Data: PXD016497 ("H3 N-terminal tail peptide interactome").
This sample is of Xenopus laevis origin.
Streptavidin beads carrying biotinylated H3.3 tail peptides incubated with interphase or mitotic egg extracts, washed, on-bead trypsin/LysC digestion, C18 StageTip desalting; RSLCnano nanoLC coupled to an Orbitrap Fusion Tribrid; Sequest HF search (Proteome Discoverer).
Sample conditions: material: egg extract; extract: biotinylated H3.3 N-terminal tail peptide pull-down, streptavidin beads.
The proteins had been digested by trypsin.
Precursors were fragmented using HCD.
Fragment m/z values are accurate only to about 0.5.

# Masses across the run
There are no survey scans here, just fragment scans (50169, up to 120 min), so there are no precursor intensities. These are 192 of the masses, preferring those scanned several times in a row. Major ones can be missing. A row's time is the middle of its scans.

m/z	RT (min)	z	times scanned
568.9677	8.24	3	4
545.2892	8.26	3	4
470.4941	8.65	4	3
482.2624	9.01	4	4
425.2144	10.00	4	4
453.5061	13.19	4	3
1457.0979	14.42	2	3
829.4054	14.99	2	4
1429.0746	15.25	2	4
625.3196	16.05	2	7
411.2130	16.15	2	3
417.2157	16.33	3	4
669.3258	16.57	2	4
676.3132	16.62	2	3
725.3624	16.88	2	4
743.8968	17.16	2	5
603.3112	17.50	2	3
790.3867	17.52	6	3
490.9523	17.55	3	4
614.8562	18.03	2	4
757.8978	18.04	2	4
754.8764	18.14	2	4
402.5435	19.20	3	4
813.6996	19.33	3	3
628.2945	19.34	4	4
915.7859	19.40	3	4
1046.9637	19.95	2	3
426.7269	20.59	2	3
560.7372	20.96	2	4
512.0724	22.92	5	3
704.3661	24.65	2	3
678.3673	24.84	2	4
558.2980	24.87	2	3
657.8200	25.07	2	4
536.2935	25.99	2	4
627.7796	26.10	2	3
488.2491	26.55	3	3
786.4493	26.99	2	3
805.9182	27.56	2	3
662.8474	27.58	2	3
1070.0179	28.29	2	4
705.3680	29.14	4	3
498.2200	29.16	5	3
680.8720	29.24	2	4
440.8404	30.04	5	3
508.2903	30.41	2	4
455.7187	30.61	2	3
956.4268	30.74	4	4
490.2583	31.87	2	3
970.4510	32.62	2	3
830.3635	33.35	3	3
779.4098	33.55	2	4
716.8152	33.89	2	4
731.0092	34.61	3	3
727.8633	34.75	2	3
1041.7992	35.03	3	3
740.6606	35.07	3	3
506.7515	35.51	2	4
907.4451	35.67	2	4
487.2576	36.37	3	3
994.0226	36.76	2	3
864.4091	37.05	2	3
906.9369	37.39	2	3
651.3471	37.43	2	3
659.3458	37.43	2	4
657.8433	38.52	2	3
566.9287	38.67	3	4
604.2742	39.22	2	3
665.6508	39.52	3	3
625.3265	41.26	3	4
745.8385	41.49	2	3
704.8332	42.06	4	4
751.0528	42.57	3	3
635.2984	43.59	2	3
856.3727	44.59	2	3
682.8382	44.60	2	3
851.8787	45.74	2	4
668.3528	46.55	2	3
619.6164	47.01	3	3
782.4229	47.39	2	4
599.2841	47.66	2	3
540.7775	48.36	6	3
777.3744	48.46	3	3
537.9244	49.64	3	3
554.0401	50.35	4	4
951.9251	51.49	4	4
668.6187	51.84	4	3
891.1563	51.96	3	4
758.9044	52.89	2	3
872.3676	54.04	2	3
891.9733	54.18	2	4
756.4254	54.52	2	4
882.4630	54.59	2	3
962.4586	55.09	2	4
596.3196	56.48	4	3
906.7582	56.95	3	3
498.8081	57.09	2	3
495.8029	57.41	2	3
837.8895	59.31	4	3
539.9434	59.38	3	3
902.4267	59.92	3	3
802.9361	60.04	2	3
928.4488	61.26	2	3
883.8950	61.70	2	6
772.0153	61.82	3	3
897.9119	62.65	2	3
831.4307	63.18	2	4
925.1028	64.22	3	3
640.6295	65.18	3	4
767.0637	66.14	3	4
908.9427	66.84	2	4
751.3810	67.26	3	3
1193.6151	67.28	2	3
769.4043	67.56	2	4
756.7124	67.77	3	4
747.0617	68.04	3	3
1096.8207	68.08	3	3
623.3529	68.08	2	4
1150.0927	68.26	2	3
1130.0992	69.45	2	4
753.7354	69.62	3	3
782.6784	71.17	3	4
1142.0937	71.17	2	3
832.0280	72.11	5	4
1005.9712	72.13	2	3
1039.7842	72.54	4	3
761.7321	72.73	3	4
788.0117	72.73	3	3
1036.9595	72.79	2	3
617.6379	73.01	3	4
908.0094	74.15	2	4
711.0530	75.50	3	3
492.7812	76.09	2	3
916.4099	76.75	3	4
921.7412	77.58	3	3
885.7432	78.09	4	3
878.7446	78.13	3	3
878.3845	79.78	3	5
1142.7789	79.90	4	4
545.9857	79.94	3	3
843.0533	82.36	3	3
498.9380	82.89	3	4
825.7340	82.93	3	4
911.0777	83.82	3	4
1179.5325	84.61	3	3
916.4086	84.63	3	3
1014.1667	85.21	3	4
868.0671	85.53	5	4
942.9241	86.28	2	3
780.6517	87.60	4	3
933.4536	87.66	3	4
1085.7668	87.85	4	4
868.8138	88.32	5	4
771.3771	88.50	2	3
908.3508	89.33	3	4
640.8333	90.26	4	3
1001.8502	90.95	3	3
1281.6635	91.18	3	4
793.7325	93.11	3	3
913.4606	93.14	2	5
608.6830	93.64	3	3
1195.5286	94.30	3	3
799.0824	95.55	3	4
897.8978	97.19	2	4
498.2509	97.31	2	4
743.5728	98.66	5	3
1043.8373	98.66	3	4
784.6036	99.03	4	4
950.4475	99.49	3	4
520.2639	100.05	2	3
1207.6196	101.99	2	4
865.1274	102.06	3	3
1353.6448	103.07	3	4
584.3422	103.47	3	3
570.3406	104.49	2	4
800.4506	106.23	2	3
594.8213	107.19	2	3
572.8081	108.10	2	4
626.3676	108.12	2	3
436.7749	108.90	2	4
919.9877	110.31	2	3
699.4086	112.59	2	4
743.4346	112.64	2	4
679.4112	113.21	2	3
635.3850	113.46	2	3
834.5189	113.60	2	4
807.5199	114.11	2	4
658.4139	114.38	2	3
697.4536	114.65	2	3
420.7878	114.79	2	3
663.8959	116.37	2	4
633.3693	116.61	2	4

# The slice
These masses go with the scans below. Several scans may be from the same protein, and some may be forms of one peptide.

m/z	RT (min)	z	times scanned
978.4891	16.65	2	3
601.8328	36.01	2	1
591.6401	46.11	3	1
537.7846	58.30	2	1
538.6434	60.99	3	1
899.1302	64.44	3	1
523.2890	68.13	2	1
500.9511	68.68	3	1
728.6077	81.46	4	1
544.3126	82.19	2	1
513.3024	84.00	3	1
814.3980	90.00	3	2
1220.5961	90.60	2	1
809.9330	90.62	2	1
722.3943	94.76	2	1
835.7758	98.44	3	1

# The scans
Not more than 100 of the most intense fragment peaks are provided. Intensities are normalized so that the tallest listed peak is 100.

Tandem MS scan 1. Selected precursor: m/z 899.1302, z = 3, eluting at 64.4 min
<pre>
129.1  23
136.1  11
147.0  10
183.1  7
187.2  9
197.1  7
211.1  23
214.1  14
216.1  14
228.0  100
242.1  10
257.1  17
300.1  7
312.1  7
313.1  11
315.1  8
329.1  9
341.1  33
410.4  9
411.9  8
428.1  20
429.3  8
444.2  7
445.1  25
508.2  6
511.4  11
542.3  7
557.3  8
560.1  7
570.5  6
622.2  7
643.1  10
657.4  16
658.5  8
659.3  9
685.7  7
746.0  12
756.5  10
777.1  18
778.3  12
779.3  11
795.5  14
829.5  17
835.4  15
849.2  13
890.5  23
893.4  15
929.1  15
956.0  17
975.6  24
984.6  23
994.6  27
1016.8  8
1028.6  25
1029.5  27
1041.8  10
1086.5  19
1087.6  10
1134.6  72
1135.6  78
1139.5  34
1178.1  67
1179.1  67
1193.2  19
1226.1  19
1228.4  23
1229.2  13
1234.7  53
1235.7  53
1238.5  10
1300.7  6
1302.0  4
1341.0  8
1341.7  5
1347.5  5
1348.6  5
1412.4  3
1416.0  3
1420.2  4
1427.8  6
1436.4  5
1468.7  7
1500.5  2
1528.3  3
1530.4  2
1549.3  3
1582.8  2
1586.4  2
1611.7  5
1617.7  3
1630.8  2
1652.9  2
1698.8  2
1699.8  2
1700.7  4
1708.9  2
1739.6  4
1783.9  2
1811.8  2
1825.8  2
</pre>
Matches:
  VQISPDSGGMPERIVSLTGNPDAVQK: 98%
Interpreted peaks: [(147.0, "y1"), (211.1, "b2-NH3"), (228.0, "b2"), (257.1, "y2-H2O"), (313.1, "a3"), (329.1, "y6 2+"), (341.1, "b3"), (428.1, "b4"), (445.1, "y4"), (508.2, "b5-NH3"), (542.3, "y5-H2O"), (560.1, "y5"), (622.2, "b6-H2O"), (657.4, "y6"), (658.5, "y6 isotope"), (1028.6, "y20 2+"), (1086.5, "y21 2+"), (1134.6, "y22 2+"), (1178.1, "y23 2+"), (1234.7, "y24 2+"), (1341.7, "y13")]

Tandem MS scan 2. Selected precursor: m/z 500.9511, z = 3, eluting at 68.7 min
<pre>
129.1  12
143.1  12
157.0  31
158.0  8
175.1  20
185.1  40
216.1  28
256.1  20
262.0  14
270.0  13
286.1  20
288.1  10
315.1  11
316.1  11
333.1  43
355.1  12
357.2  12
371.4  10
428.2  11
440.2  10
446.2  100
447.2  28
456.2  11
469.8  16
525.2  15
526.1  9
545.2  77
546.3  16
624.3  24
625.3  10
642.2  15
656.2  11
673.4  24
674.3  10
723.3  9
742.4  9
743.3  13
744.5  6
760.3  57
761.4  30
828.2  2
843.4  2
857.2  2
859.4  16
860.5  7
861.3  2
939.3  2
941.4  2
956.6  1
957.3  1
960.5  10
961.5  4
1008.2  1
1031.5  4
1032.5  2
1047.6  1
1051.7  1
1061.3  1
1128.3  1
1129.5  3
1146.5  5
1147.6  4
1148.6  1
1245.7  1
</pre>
Matches:
  LAAVDATVSQVLASR: 99%
Interpreted peaks: [(157.0, "a2 or y1-H2O"), (175.1, "y1"), (185.1, "b2"), (256.1, "b3"), (262.0, "y2"), (315.1, "y3-H2O"), (333.1, "y3"), (355.1, "b4"), (428.2, "y4-H2O"), (446.2, "y4"), (447.2, "y4 isotope"), (469.8, "b10-H2O 2+"), (545.2, "y5"), (546.3, "y5 isotope"), (624.3, "b7-H2O"), (625.3, "b7-H2O isotope"), (642.2, "b7"), (656.2, "y6-NH3"), (673.4, "y6"), (674.3, "y6 isotope"), (723.3, "b8-H2O"), (743.3, "y7-NH3"), (744.5, "y7-NH3 isotope"), (760.3, "y7"), (761.4, "y7 isotope"), (828.2, "b9"), (859.4, "y8"), (860.5, "y8 isotope"), (939.3, "b10-NH3"), (960.5, "y9"), (961.5, "y9 isotope"), (1031.5, "y10"), (1032.5, "y10 isotope"), (1129.5, "y11-NH3"), (1146.5, "y11"), (1147.6, "y11 isotope"), (1245.7, "y12")]

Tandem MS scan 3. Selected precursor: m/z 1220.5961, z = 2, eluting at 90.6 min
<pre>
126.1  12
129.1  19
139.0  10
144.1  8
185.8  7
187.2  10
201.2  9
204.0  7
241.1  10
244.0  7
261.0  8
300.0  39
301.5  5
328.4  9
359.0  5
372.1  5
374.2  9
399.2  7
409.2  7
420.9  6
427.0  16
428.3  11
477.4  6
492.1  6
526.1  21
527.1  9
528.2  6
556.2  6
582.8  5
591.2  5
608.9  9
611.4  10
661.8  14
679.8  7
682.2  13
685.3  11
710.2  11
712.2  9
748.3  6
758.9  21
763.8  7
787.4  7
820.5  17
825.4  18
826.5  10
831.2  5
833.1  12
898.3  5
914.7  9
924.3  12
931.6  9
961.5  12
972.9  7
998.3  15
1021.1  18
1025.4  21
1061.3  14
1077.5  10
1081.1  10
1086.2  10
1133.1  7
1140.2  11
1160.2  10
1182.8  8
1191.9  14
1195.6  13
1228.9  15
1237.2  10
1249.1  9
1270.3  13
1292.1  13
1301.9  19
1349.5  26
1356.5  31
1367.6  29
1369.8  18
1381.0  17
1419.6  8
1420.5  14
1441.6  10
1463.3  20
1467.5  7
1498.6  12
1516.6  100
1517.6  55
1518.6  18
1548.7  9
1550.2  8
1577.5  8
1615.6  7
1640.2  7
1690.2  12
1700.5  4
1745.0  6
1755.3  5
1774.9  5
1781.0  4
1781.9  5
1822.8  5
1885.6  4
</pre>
Matches:
  GEIVPAEEVPPPTVPMDYSWAR: 99%
Interpreted peaks: [(300.0, "b3"), (399.2, "b4"), (661.8, "y11 2+"), (682.2, "y5"), (710.2, "y12 2+"), (758.9, "y13 2+"), (825.4, "b8"), (826.5, "b8 isotope"), (924.3, "b9"), (972.9, "y17 2+"), (1025.4, "y8"), (1419.6, "y12"), (1498.6, "y13-H2O"), (1516.6, "y13"), (1517.6, "y13 isotope"), (1615.6, "y14")]

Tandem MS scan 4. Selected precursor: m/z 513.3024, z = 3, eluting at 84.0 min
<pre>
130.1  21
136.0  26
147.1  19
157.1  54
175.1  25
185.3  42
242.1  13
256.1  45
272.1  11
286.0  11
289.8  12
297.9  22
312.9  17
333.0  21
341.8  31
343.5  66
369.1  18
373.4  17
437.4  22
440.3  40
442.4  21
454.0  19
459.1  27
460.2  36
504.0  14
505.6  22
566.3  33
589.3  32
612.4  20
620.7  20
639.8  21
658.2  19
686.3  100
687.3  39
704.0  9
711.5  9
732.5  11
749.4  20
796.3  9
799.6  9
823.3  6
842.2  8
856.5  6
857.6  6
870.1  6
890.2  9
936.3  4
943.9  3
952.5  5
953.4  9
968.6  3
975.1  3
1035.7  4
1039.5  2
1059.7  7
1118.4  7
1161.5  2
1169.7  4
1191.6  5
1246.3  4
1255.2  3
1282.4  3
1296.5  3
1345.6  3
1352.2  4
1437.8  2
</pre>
Matches:
  AIAIIAEGIPEALTR: 99%
Interpreted peaks: [(157.1, "a2 or y1-H2O"), (175.1, "y1"), (185.3, "b2 or b4 2+"), (256.1, "b3"), (333.0, "b7-H2O 2+"), (341.8, "b7 2+"), (369.1, "b4"), (460.2, "y4"), (566.3, "b12-H2O 2+"), (589.3, "y5"), (686.3, "y6"), (687.3, "y6 isotope"), (799.6, "y7"), (856.5, "y8"), (968.6, "y9-NH3"), (1039.5, "y10-NH3"), (1169.7, "y11")]

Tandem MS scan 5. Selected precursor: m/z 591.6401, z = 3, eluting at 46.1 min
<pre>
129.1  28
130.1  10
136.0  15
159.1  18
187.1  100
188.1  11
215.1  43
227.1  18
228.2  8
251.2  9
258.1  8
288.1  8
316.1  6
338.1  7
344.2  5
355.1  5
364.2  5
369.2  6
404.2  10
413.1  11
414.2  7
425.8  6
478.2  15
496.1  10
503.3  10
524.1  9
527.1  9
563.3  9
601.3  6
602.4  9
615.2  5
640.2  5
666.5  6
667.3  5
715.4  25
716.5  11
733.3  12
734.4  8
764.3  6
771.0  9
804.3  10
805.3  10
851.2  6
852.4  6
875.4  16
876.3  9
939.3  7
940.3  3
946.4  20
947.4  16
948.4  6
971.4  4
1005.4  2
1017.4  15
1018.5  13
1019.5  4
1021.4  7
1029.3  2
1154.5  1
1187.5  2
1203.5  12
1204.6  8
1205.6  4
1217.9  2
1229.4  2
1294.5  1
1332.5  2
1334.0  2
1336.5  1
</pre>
Matches:
  TLEPEWAAAATEVKEK: 99%
Interpreted peaks: [(129.1, "y1-H2O"), (159.1, "Imm-W"), (187.1, "a2"), (215.1, "b2"), (258.1, "y2-H2O"), (344.2, "b3"), (404.2, "y3"), (413.1, "a4"), (503.3, "y4"), (602.4, "y11 2+"), (615.2, "y5-NH3"), (715.4, "y13 2+"), (733.3, "y6"), (771.0, "y14-H2O 2+"), (804.3, "y7"), (875.4, "y8"), (876.3, "y8 isotope"), (946.4, "y9"), (1017.4, "y10"), (1203.5, "y11"), (1204.6, "y11 isotope"), (1332.5, "y12")]

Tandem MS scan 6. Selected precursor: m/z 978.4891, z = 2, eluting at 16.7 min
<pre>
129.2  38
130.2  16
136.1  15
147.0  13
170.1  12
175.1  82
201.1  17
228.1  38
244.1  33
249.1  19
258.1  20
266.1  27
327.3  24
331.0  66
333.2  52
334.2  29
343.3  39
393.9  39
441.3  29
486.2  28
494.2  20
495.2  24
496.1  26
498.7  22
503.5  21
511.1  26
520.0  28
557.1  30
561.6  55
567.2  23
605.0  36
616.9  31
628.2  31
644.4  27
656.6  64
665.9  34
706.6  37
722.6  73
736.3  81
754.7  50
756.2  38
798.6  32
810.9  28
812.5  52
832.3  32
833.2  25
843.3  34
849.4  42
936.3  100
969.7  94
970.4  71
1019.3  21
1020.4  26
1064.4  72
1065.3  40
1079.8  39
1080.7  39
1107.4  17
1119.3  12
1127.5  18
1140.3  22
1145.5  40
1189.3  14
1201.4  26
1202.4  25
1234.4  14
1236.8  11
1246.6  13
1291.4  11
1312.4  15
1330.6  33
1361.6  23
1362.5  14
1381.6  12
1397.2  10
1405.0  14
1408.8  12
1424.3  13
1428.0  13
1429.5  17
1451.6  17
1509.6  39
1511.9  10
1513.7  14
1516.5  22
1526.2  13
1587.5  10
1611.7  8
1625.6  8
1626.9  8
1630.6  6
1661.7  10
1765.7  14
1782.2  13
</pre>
Matches:
  VGAVNADQHQSLGGQYGVR: 99%
Interpreted peaks: [(129.2, "a2"), (136.1, "Imm-Y"), (175.1, "y1"), (228.1, "b3"), (327.3, "b4"), (331.0, "y3"), (441.3, "b5"), (494.2, "y4 or b6-H2O"), (495.2, "b6-NH3"), (736.3, "y7"), (849.4, "y8"), (936.3, "y9"), (969.7, "precursor-H2O 2+"), (1020.4, "b10"), (1064.4, "y10"), (1065.3, "y10 isotope"), (1107.4, "b11"), (1201.4, "y11"), (1611.7, "y15-H2O"), (1625.6, "b16")]

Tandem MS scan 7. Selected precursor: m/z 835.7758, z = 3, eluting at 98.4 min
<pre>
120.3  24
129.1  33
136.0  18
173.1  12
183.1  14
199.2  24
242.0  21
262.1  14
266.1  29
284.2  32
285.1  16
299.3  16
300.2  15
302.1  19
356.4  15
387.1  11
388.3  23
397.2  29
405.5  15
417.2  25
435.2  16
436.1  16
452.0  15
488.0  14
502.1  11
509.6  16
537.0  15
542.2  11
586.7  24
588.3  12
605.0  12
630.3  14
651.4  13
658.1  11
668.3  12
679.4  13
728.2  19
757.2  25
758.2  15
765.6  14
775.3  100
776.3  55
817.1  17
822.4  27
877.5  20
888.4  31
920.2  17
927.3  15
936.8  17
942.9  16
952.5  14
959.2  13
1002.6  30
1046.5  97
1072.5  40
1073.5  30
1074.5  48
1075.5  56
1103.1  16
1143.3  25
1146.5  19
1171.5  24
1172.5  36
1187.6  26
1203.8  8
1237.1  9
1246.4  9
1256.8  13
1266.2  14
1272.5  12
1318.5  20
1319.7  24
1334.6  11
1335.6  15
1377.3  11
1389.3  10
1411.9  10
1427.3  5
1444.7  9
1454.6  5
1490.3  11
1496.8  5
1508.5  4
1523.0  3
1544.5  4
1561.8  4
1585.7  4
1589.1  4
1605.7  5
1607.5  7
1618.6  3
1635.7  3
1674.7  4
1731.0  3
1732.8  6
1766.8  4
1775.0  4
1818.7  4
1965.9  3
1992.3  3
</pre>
Matches:
  (ac)-ATSISTQRGQVFIGELPQDFLR: 99%
Interpreted peaks: [(302.1, "b3"), (388.3, "y6 2+"), (397.2, "b4-H2O"), (417.2, "y3-H2O"), (435.2, "y3"), (502.1, "b5"), (668.3, "y11 2+"), (775.3, "y6"), (776.3, "y6 isotope"), (888.4, "y7"), (927.3, "b9-NH3"), (942.9, "y16-H2O 2+"), (952.5, "y16 2+"), (1002.6, "y17 2+"), (1046.5, "y18 2+"), (1072.5, "b10"), (1073.5, "b10 isotope"), (1074.5, "y9"), (1146.5, "y20 2+"), (1171.5, "b11"), (1187.6, "y10"), (1318.5, "b12"), (1334.6, "y11"), (1561.8, "y13"), (1731.0, "b16"), (1775.0, "y15")]

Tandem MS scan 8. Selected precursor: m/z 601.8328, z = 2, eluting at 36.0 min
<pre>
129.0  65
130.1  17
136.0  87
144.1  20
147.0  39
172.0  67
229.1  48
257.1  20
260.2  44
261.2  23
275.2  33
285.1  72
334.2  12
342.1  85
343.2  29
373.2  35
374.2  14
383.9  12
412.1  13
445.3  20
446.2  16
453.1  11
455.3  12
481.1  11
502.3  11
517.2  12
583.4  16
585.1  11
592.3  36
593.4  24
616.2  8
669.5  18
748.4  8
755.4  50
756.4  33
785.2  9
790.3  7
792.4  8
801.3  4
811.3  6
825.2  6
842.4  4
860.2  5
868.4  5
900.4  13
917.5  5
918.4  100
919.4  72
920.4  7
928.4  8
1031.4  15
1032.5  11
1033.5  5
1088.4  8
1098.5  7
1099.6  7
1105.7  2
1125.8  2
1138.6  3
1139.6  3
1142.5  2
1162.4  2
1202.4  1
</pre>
Matches:
  NGLYYFGIKK: 99%
Interpreted peaks: [(129.0, "y1-H2O"), (136.0, "Imm-Y"), (144.1, "a2"), (147.0, "y1"), (172.0, "b2"), (257.1, "a3 or y2-H2O"), (275.2, "y2"), (285.1, "b3"), (445.3, "y4"), (592.3, "y5"), (755.4, "y6"), (900.4, "a8 or y7-H2O"), (918.4, "y7"), (919.4, "y7 isotope"), (928.4, "b8"), (1031.4, "y8"), (1032.5, "y8 isotope"), (1088.4, "y9")]

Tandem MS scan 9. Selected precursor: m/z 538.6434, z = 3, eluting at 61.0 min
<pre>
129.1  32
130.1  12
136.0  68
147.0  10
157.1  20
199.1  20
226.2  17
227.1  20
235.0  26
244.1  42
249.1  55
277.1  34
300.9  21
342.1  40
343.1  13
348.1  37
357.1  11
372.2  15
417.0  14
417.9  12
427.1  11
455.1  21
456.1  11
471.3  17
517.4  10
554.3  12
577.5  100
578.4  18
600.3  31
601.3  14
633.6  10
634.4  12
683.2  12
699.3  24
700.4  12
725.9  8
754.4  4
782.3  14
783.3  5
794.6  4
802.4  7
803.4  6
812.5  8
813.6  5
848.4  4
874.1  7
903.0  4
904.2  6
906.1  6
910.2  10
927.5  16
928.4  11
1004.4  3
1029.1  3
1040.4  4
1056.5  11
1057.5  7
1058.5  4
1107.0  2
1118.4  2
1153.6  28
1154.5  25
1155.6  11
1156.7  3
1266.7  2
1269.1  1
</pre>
Matches:
  IYALPEDLVEVKPK: 99%
Interpreted peaks: [(129.1, "y1-H2O"), (136.0, "Imm-Y"), (147.0, "y1"), (226.2, "y2-H2O"), (227.1, "y2-NH3"), (244.1, "y2"), (249.1, "a2"), (277.1, "b2"), (348.1, "b3"), (372.2, "y3"), (471.3, "y4"), (577.5, "y10 2+"), (600.3, "y5"), (601.3, "y5 isotope"), (634.4, "y11 2+"), (699.3, "y6"), (700.4, "y6 isotope"), (725.9, "b13-NH3 2+ or b13-H2O 2+"), (802.4, "b7"), (812.5, "y7"), (813.6, "y7 isotope"), (927.5, "y8"), (928.4, "y8 isotope"), (1056.5, "y9"), (1057.5, "y9 isotope"), (1153.6, "y10"), (1154.5, "y10 isotope"), (1266.7, "y11")]

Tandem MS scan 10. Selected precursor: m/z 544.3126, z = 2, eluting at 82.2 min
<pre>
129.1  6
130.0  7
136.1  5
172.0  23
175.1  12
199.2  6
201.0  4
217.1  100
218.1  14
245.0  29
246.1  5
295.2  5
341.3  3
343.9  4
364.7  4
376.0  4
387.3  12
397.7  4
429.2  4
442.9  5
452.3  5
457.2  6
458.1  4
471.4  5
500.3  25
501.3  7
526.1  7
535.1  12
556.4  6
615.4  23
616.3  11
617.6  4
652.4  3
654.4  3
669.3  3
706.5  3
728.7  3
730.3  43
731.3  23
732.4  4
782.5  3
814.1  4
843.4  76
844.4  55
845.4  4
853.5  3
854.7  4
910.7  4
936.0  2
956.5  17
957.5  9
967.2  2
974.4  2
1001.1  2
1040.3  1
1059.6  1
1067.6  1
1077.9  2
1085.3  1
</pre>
Matches:
  MLLDDIVLR: 99%
Interpreted peaks: [(175.1, "y1"), (217.1, "a2"), (245.0, "b2"), (387.3, "y3"), (500.3, "y4"), (501.3, "y4 isotope"), (535.1, "precursor-H2O 2+"), (615.4, "y5"), (616.3, "y5 isotope"), (730.3, "y6"), (731.3, "y6 isotope"), (782.5, "b7-H2O"), (843.4, "y7"), (956.5, "y8"), (957.5, "y8 isotope")]

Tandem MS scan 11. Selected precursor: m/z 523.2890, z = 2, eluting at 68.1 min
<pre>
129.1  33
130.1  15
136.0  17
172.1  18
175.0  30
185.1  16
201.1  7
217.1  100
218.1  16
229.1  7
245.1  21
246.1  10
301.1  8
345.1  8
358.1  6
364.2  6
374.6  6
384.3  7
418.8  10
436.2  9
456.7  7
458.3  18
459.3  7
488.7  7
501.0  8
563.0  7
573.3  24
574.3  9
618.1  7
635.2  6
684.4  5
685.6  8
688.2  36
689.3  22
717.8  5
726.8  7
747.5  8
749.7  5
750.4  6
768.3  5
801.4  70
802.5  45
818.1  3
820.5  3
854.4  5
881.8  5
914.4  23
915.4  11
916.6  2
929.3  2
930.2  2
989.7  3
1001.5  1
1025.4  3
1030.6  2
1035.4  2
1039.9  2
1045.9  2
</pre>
Matches:
  MLLDDIVAR: 99%
Interpreted peaks: [(175.0, "y1"), (217.1, "a2"), (229.1, "y2-NH3"), (245.1, "b2"), (345.1, "y3"), (358.1, "b3"), (458.3, "y4"), (459.3, "y4 isotope"), (573.3, "y5"), (574.3, "y5 isotope"), (688.2, "y6"), (801.4, "y7"), (802.5, "y7 isotope"), (914.4, "y8"), (915.4, "y8 isotope")]

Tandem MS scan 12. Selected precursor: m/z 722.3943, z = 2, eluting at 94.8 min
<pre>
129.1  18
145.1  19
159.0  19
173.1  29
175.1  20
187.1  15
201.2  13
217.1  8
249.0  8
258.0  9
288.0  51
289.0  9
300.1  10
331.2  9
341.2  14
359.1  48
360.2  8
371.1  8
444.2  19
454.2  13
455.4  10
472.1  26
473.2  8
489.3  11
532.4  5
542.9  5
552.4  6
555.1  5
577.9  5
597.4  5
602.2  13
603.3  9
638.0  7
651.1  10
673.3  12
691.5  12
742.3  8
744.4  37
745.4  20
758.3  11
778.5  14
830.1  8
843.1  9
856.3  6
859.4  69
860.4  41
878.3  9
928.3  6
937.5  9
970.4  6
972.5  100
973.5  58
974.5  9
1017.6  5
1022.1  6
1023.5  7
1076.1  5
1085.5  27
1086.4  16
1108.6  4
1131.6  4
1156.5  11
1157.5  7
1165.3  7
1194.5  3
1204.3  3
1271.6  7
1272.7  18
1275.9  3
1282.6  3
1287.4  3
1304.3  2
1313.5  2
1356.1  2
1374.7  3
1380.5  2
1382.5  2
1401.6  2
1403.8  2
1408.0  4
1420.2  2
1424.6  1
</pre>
Matches:
  TADAIIDAALNSLR: 99%
Interpreted peaks: [(145.1, "a2"), (173.1, "b2"), (175.1, "y1"), (288.0, "b3"), (341.2, "b4-H2O"), (359.1, "b4"), (360.2, "b4 isotope"), (444.2, "a5"), (454.2, "b5-H2O"), (472.1, "b5"), (473.2, "b5 isotope"), (489.3, "y4"), (602.2, "y5"), (673.3, "y6"), (744.4, "y7"), (745.4, "y7 isotope"), (859.4, "y8"), (860.4, "y8 isotope"), (972.5, "y9"), (973.5, "y9 isotope"), (1085.5, "y10"), (1086.4, "y10 isotope"), (1156.5, "b12"), (1157.5, "b12 isotope"), (1271.6, "y12")]

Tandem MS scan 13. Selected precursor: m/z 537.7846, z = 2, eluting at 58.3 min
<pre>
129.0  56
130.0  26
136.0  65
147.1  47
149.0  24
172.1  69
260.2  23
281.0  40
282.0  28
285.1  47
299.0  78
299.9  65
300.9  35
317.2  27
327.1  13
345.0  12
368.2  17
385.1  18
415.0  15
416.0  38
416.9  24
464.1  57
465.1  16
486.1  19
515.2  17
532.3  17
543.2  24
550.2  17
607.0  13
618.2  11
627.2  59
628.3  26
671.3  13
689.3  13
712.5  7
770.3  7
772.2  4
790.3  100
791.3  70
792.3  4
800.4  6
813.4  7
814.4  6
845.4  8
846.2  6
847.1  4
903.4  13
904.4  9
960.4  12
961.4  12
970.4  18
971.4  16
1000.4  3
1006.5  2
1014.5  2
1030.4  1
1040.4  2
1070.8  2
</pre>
Compared with scan 8, this peptide measures about 128.10 Da lighter. Recurring here: that scan's b2, b3 and y1. Moved by the same mass: that scan's y4 to 317.2 (y3 here), y5 to 464.1 (y4 here), y6 to 627.2 (y5 here), y7 to 790.3 (y6 here), y8 to 903.4 (y7 here).
Matches:
  NGLYYFGIK: 99%
Interpreted peaks: [(129.0, "y1-H2O"), (136.0, "Imm-Y"), (147.1, "y1"), (172.1, "b2"), (260.2, "y2"), (285.1, "b3"), (317.2, "y3"), (464.1, "y4"), (465.1, "y4 isotope"), (627.2, "y5"), (628.3, "y5 isotope"), (790.3, "y6"), (903.4, "y7"), (904.4, "y7 isotope"), (960.4, "y8")]

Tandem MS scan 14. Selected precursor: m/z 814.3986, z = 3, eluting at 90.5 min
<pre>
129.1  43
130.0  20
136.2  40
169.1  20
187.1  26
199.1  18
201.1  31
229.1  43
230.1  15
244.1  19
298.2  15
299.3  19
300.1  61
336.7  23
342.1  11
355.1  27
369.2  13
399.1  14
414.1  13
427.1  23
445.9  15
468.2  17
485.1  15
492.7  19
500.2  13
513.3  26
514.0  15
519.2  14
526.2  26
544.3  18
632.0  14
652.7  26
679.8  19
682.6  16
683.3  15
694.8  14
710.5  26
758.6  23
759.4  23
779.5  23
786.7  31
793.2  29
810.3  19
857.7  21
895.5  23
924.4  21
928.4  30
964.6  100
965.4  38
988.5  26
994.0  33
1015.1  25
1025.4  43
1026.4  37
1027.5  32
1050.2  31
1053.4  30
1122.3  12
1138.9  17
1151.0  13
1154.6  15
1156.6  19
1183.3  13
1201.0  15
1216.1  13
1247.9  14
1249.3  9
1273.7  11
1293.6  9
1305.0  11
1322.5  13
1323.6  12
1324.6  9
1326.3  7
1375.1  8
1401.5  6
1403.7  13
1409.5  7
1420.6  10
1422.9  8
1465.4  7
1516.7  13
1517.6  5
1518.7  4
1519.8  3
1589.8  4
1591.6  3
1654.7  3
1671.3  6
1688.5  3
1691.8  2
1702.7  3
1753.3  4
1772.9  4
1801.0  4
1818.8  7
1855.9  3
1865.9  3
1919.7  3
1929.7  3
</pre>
Matches:
  GEIVPAEEVPPPTVPMDYSWAR via the M+1 peak: 99%
Interpreted peaks: [(136.2, "Imm-Y"), (169.1, "b2-H2O"), (187.1, "b2"), (229.1, "y2-NH3"), (300.1, "b3"), (399.1, "b4 or y6 2+"), (468.2, "a5"), (513.3, "y8 2+"), (519.2, "y4"), (682.6, "y5"), (710.5, "y12 2+"), (924.4, "b9"), (928.4, "y7"), (1025.4, "y8"), (1183.3, "y21-H2O 2+"), (1322.5, "y11"), (1323.6, "y11 isotope"), (1516.7, "y13"), (1517.6, "y13 isotope"), (1855.9, "y16-H2O")]

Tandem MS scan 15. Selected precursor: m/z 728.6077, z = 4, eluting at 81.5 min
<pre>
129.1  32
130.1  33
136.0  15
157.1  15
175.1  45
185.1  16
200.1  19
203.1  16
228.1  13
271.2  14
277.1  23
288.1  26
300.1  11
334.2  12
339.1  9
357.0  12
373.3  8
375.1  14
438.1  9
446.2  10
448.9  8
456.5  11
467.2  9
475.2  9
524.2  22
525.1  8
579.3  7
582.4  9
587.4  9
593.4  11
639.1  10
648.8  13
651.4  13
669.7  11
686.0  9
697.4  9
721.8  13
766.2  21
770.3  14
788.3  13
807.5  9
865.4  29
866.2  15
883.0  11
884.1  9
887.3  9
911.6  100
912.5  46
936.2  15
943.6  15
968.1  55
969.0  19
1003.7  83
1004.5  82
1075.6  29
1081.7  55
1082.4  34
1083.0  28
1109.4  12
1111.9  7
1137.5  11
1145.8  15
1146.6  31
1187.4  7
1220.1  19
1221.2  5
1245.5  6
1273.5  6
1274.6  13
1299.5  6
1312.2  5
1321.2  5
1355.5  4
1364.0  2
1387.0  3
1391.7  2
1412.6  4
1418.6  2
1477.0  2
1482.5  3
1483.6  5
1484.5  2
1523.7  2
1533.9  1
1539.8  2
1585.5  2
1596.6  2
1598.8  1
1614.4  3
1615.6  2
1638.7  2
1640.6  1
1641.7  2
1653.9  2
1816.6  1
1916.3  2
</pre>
Matches:
  TTDGVFEGVAIGGDRYPASTFMDHVLR: 99%
Interpreted peaks: [(136.0, "Imm-Y"), (157.1, "y1-H2O"), (175.1, "y1"), (185.1, "b2-H2O"), (203.1, "b2"), (271.2, "y2-NH3"), (288.1, "y2"), (300.1, "b3-H2O"), (357.0, "b4-H2O"), (375.1, "b4"), (446.2, "a5"), (524.2, "y4"), (525.1, "y4 isotope"), (639.1, "y5"), (651.4, "b14-H2O 2+"), (770.3, "y6"), (807.5, "b8 or y22-H2O 3+"), (883.0, "y15 2+"), (911.6, "y16 2+"), (968.1, "y17 2+"), (1003.7, "y18 2+"), (1081.7, "y20 2+"), (1145.8, "y21 2+"), (1220.1, "y22 2+"), (1273.5, "y11"), (1355.5, "y25 2+"), (1418.6, "y12-H2O"), (1638.7, "b16")]

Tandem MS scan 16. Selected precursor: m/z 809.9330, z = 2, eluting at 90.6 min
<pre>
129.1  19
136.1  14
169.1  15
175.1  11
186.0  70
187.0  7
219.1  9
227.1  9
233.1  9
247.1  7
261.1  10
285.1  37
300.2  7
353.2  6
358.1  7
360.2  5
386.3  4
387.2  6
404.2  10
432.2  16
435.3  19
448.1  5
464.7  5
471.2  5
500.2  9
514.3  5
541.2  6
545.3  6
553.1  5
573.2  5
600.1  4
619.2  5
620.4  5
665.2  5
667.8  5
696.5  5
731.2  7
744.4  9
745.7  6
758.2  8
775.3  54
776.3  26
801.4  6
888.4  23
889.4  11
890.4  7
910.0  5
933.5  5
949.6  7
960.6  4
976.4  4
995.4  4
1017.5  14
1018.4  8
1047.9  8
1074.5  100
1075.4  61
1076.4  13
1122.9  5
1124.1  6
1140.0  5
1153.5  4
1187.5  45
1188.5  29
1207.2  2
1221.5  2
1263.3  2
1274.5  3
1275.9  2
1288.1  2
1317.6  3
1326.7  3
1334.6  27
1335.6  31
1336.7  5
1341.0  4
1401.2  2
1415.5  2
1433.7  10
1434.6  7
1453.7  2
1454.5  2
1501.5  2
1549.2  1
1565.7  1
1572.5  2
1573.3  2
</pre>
Against scan 7, the neutral mass is about 886.45 Da lighter. The peaks in common include scan 7's y3, y6, y7, y9, y10, y11 and y11 2+. Moved by the same mass: that scan's b10 to 186.0 (b2 here), b11 to 285.1 (b3 here), b12 to 432.2 (b4 here).
Matches:
  GQVFIGELPQDFLR: 99%
Interpreted peaks: [(169.1, "b2-NH3"), (175.1, "y1"), (186.0, "b2"), (285.1, "b3"), (404.2, "a4"), (432.2, "b4"), (435.3, "y3"), (500.2, "y8-H2O 2+"), (545.3, "b5"), (667.8, "y11 2+"), (731.2, "b7"), (775.3, "y6"), (776.3, "y6 isotope"), (888.4, "y7"), (889.4, "y7 isotope"), (1017.5, "y8"), (1018.4, "y8 isotope"), (1074.5, "y9"), (1075.4, "y9 isotope"), (1187.5, "y10"), (1188.5, "y10 isotope"), (1317.6, "y11-NH3"), (1334.6, "y11"), (1433.7, "y12"), (1434.6, "y12 isotope")]

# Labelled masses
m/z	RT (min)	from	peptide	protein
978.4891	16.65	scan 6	VGAVNADQHQSLGGQYGVR	pdia6.S
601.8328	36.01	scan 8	NGLYYFGIKK	Uncharacterized protein (A0A974H3D2)
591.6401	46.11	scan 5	TLEPEWAAAATEVKEK	pdia6.S
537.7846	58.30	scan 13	NGLYYFGIK	Uncharacterized protein (A0A974H3D2)
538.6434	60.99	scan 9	IYALPEDLVEVKPK	pls3.S
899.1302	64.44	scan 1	VQISPDSGGMPERIVSLTGNPDAVQK	khsrp.S
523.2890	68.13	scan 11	MLLDDIVAR	a variant or close relative of khsrp.S
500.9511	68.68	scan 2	LAAVDATVSQVLASR	pdia6.S
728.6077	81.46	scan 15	TTDGVFEGVAIGGDRYPASTFMDHVLR	acly.L
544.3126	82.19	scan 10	MLLDDIVLR	khsrp.S
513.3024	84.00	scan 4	AIAIIAEGIPEALTR	acly.L
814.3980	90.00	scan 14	GEIVPAEEVPPPTVPMDYSWAR via the M+1 peak	acly.L
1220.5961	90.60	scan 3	GEIVPAEEVPPPTVPMDYSWAR	acly.L
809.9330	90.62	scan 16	GQVFIGELPQDFLR	tollip-a (or a close relative)
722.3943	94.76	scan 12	TADAIIDAALNSLR	pdia6.S
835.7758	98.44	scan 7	(ac)-ATSISTQRGQVFIGELPQDFLR	tollip-a (or a close relative)

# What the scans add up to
- Scans 1, 10 and 11: 3 peptides of KH-type splicing regulatory protein S homeolog isoform X1 (khsrp.S, A0A8J0U2Y3) or of its close relatives.
- Scans 2, 5, 6 and 12: 4 peptides of Protein disulfide-isomerase A6 (pdia6.S, Q7ZWN2). These scans cover residues 78-96, 119-132, 197-212 and 219-233 of its 442 residues.
- Scans 3, 4, 14 and 15: 3 peptides of ATP-citrate synthase (acly.L, A0A8J0TTH1). These scans cover residues 594-608, 678-704 and 809-830 of its 1102 residues.
- Scans 7 and 16: 2 peptides of Toll-interacting protein A (tollip-a, Q3B8H2). These scans cover residues 2-23 of its 269 residues. Each could also come from a close relative.
- Scans 8 and 13: 2 peptides of Uncharacterized protein (XELAEV_18044446mg, A0A974H3D2). These scans cover residues 142-151 of its 341 residues.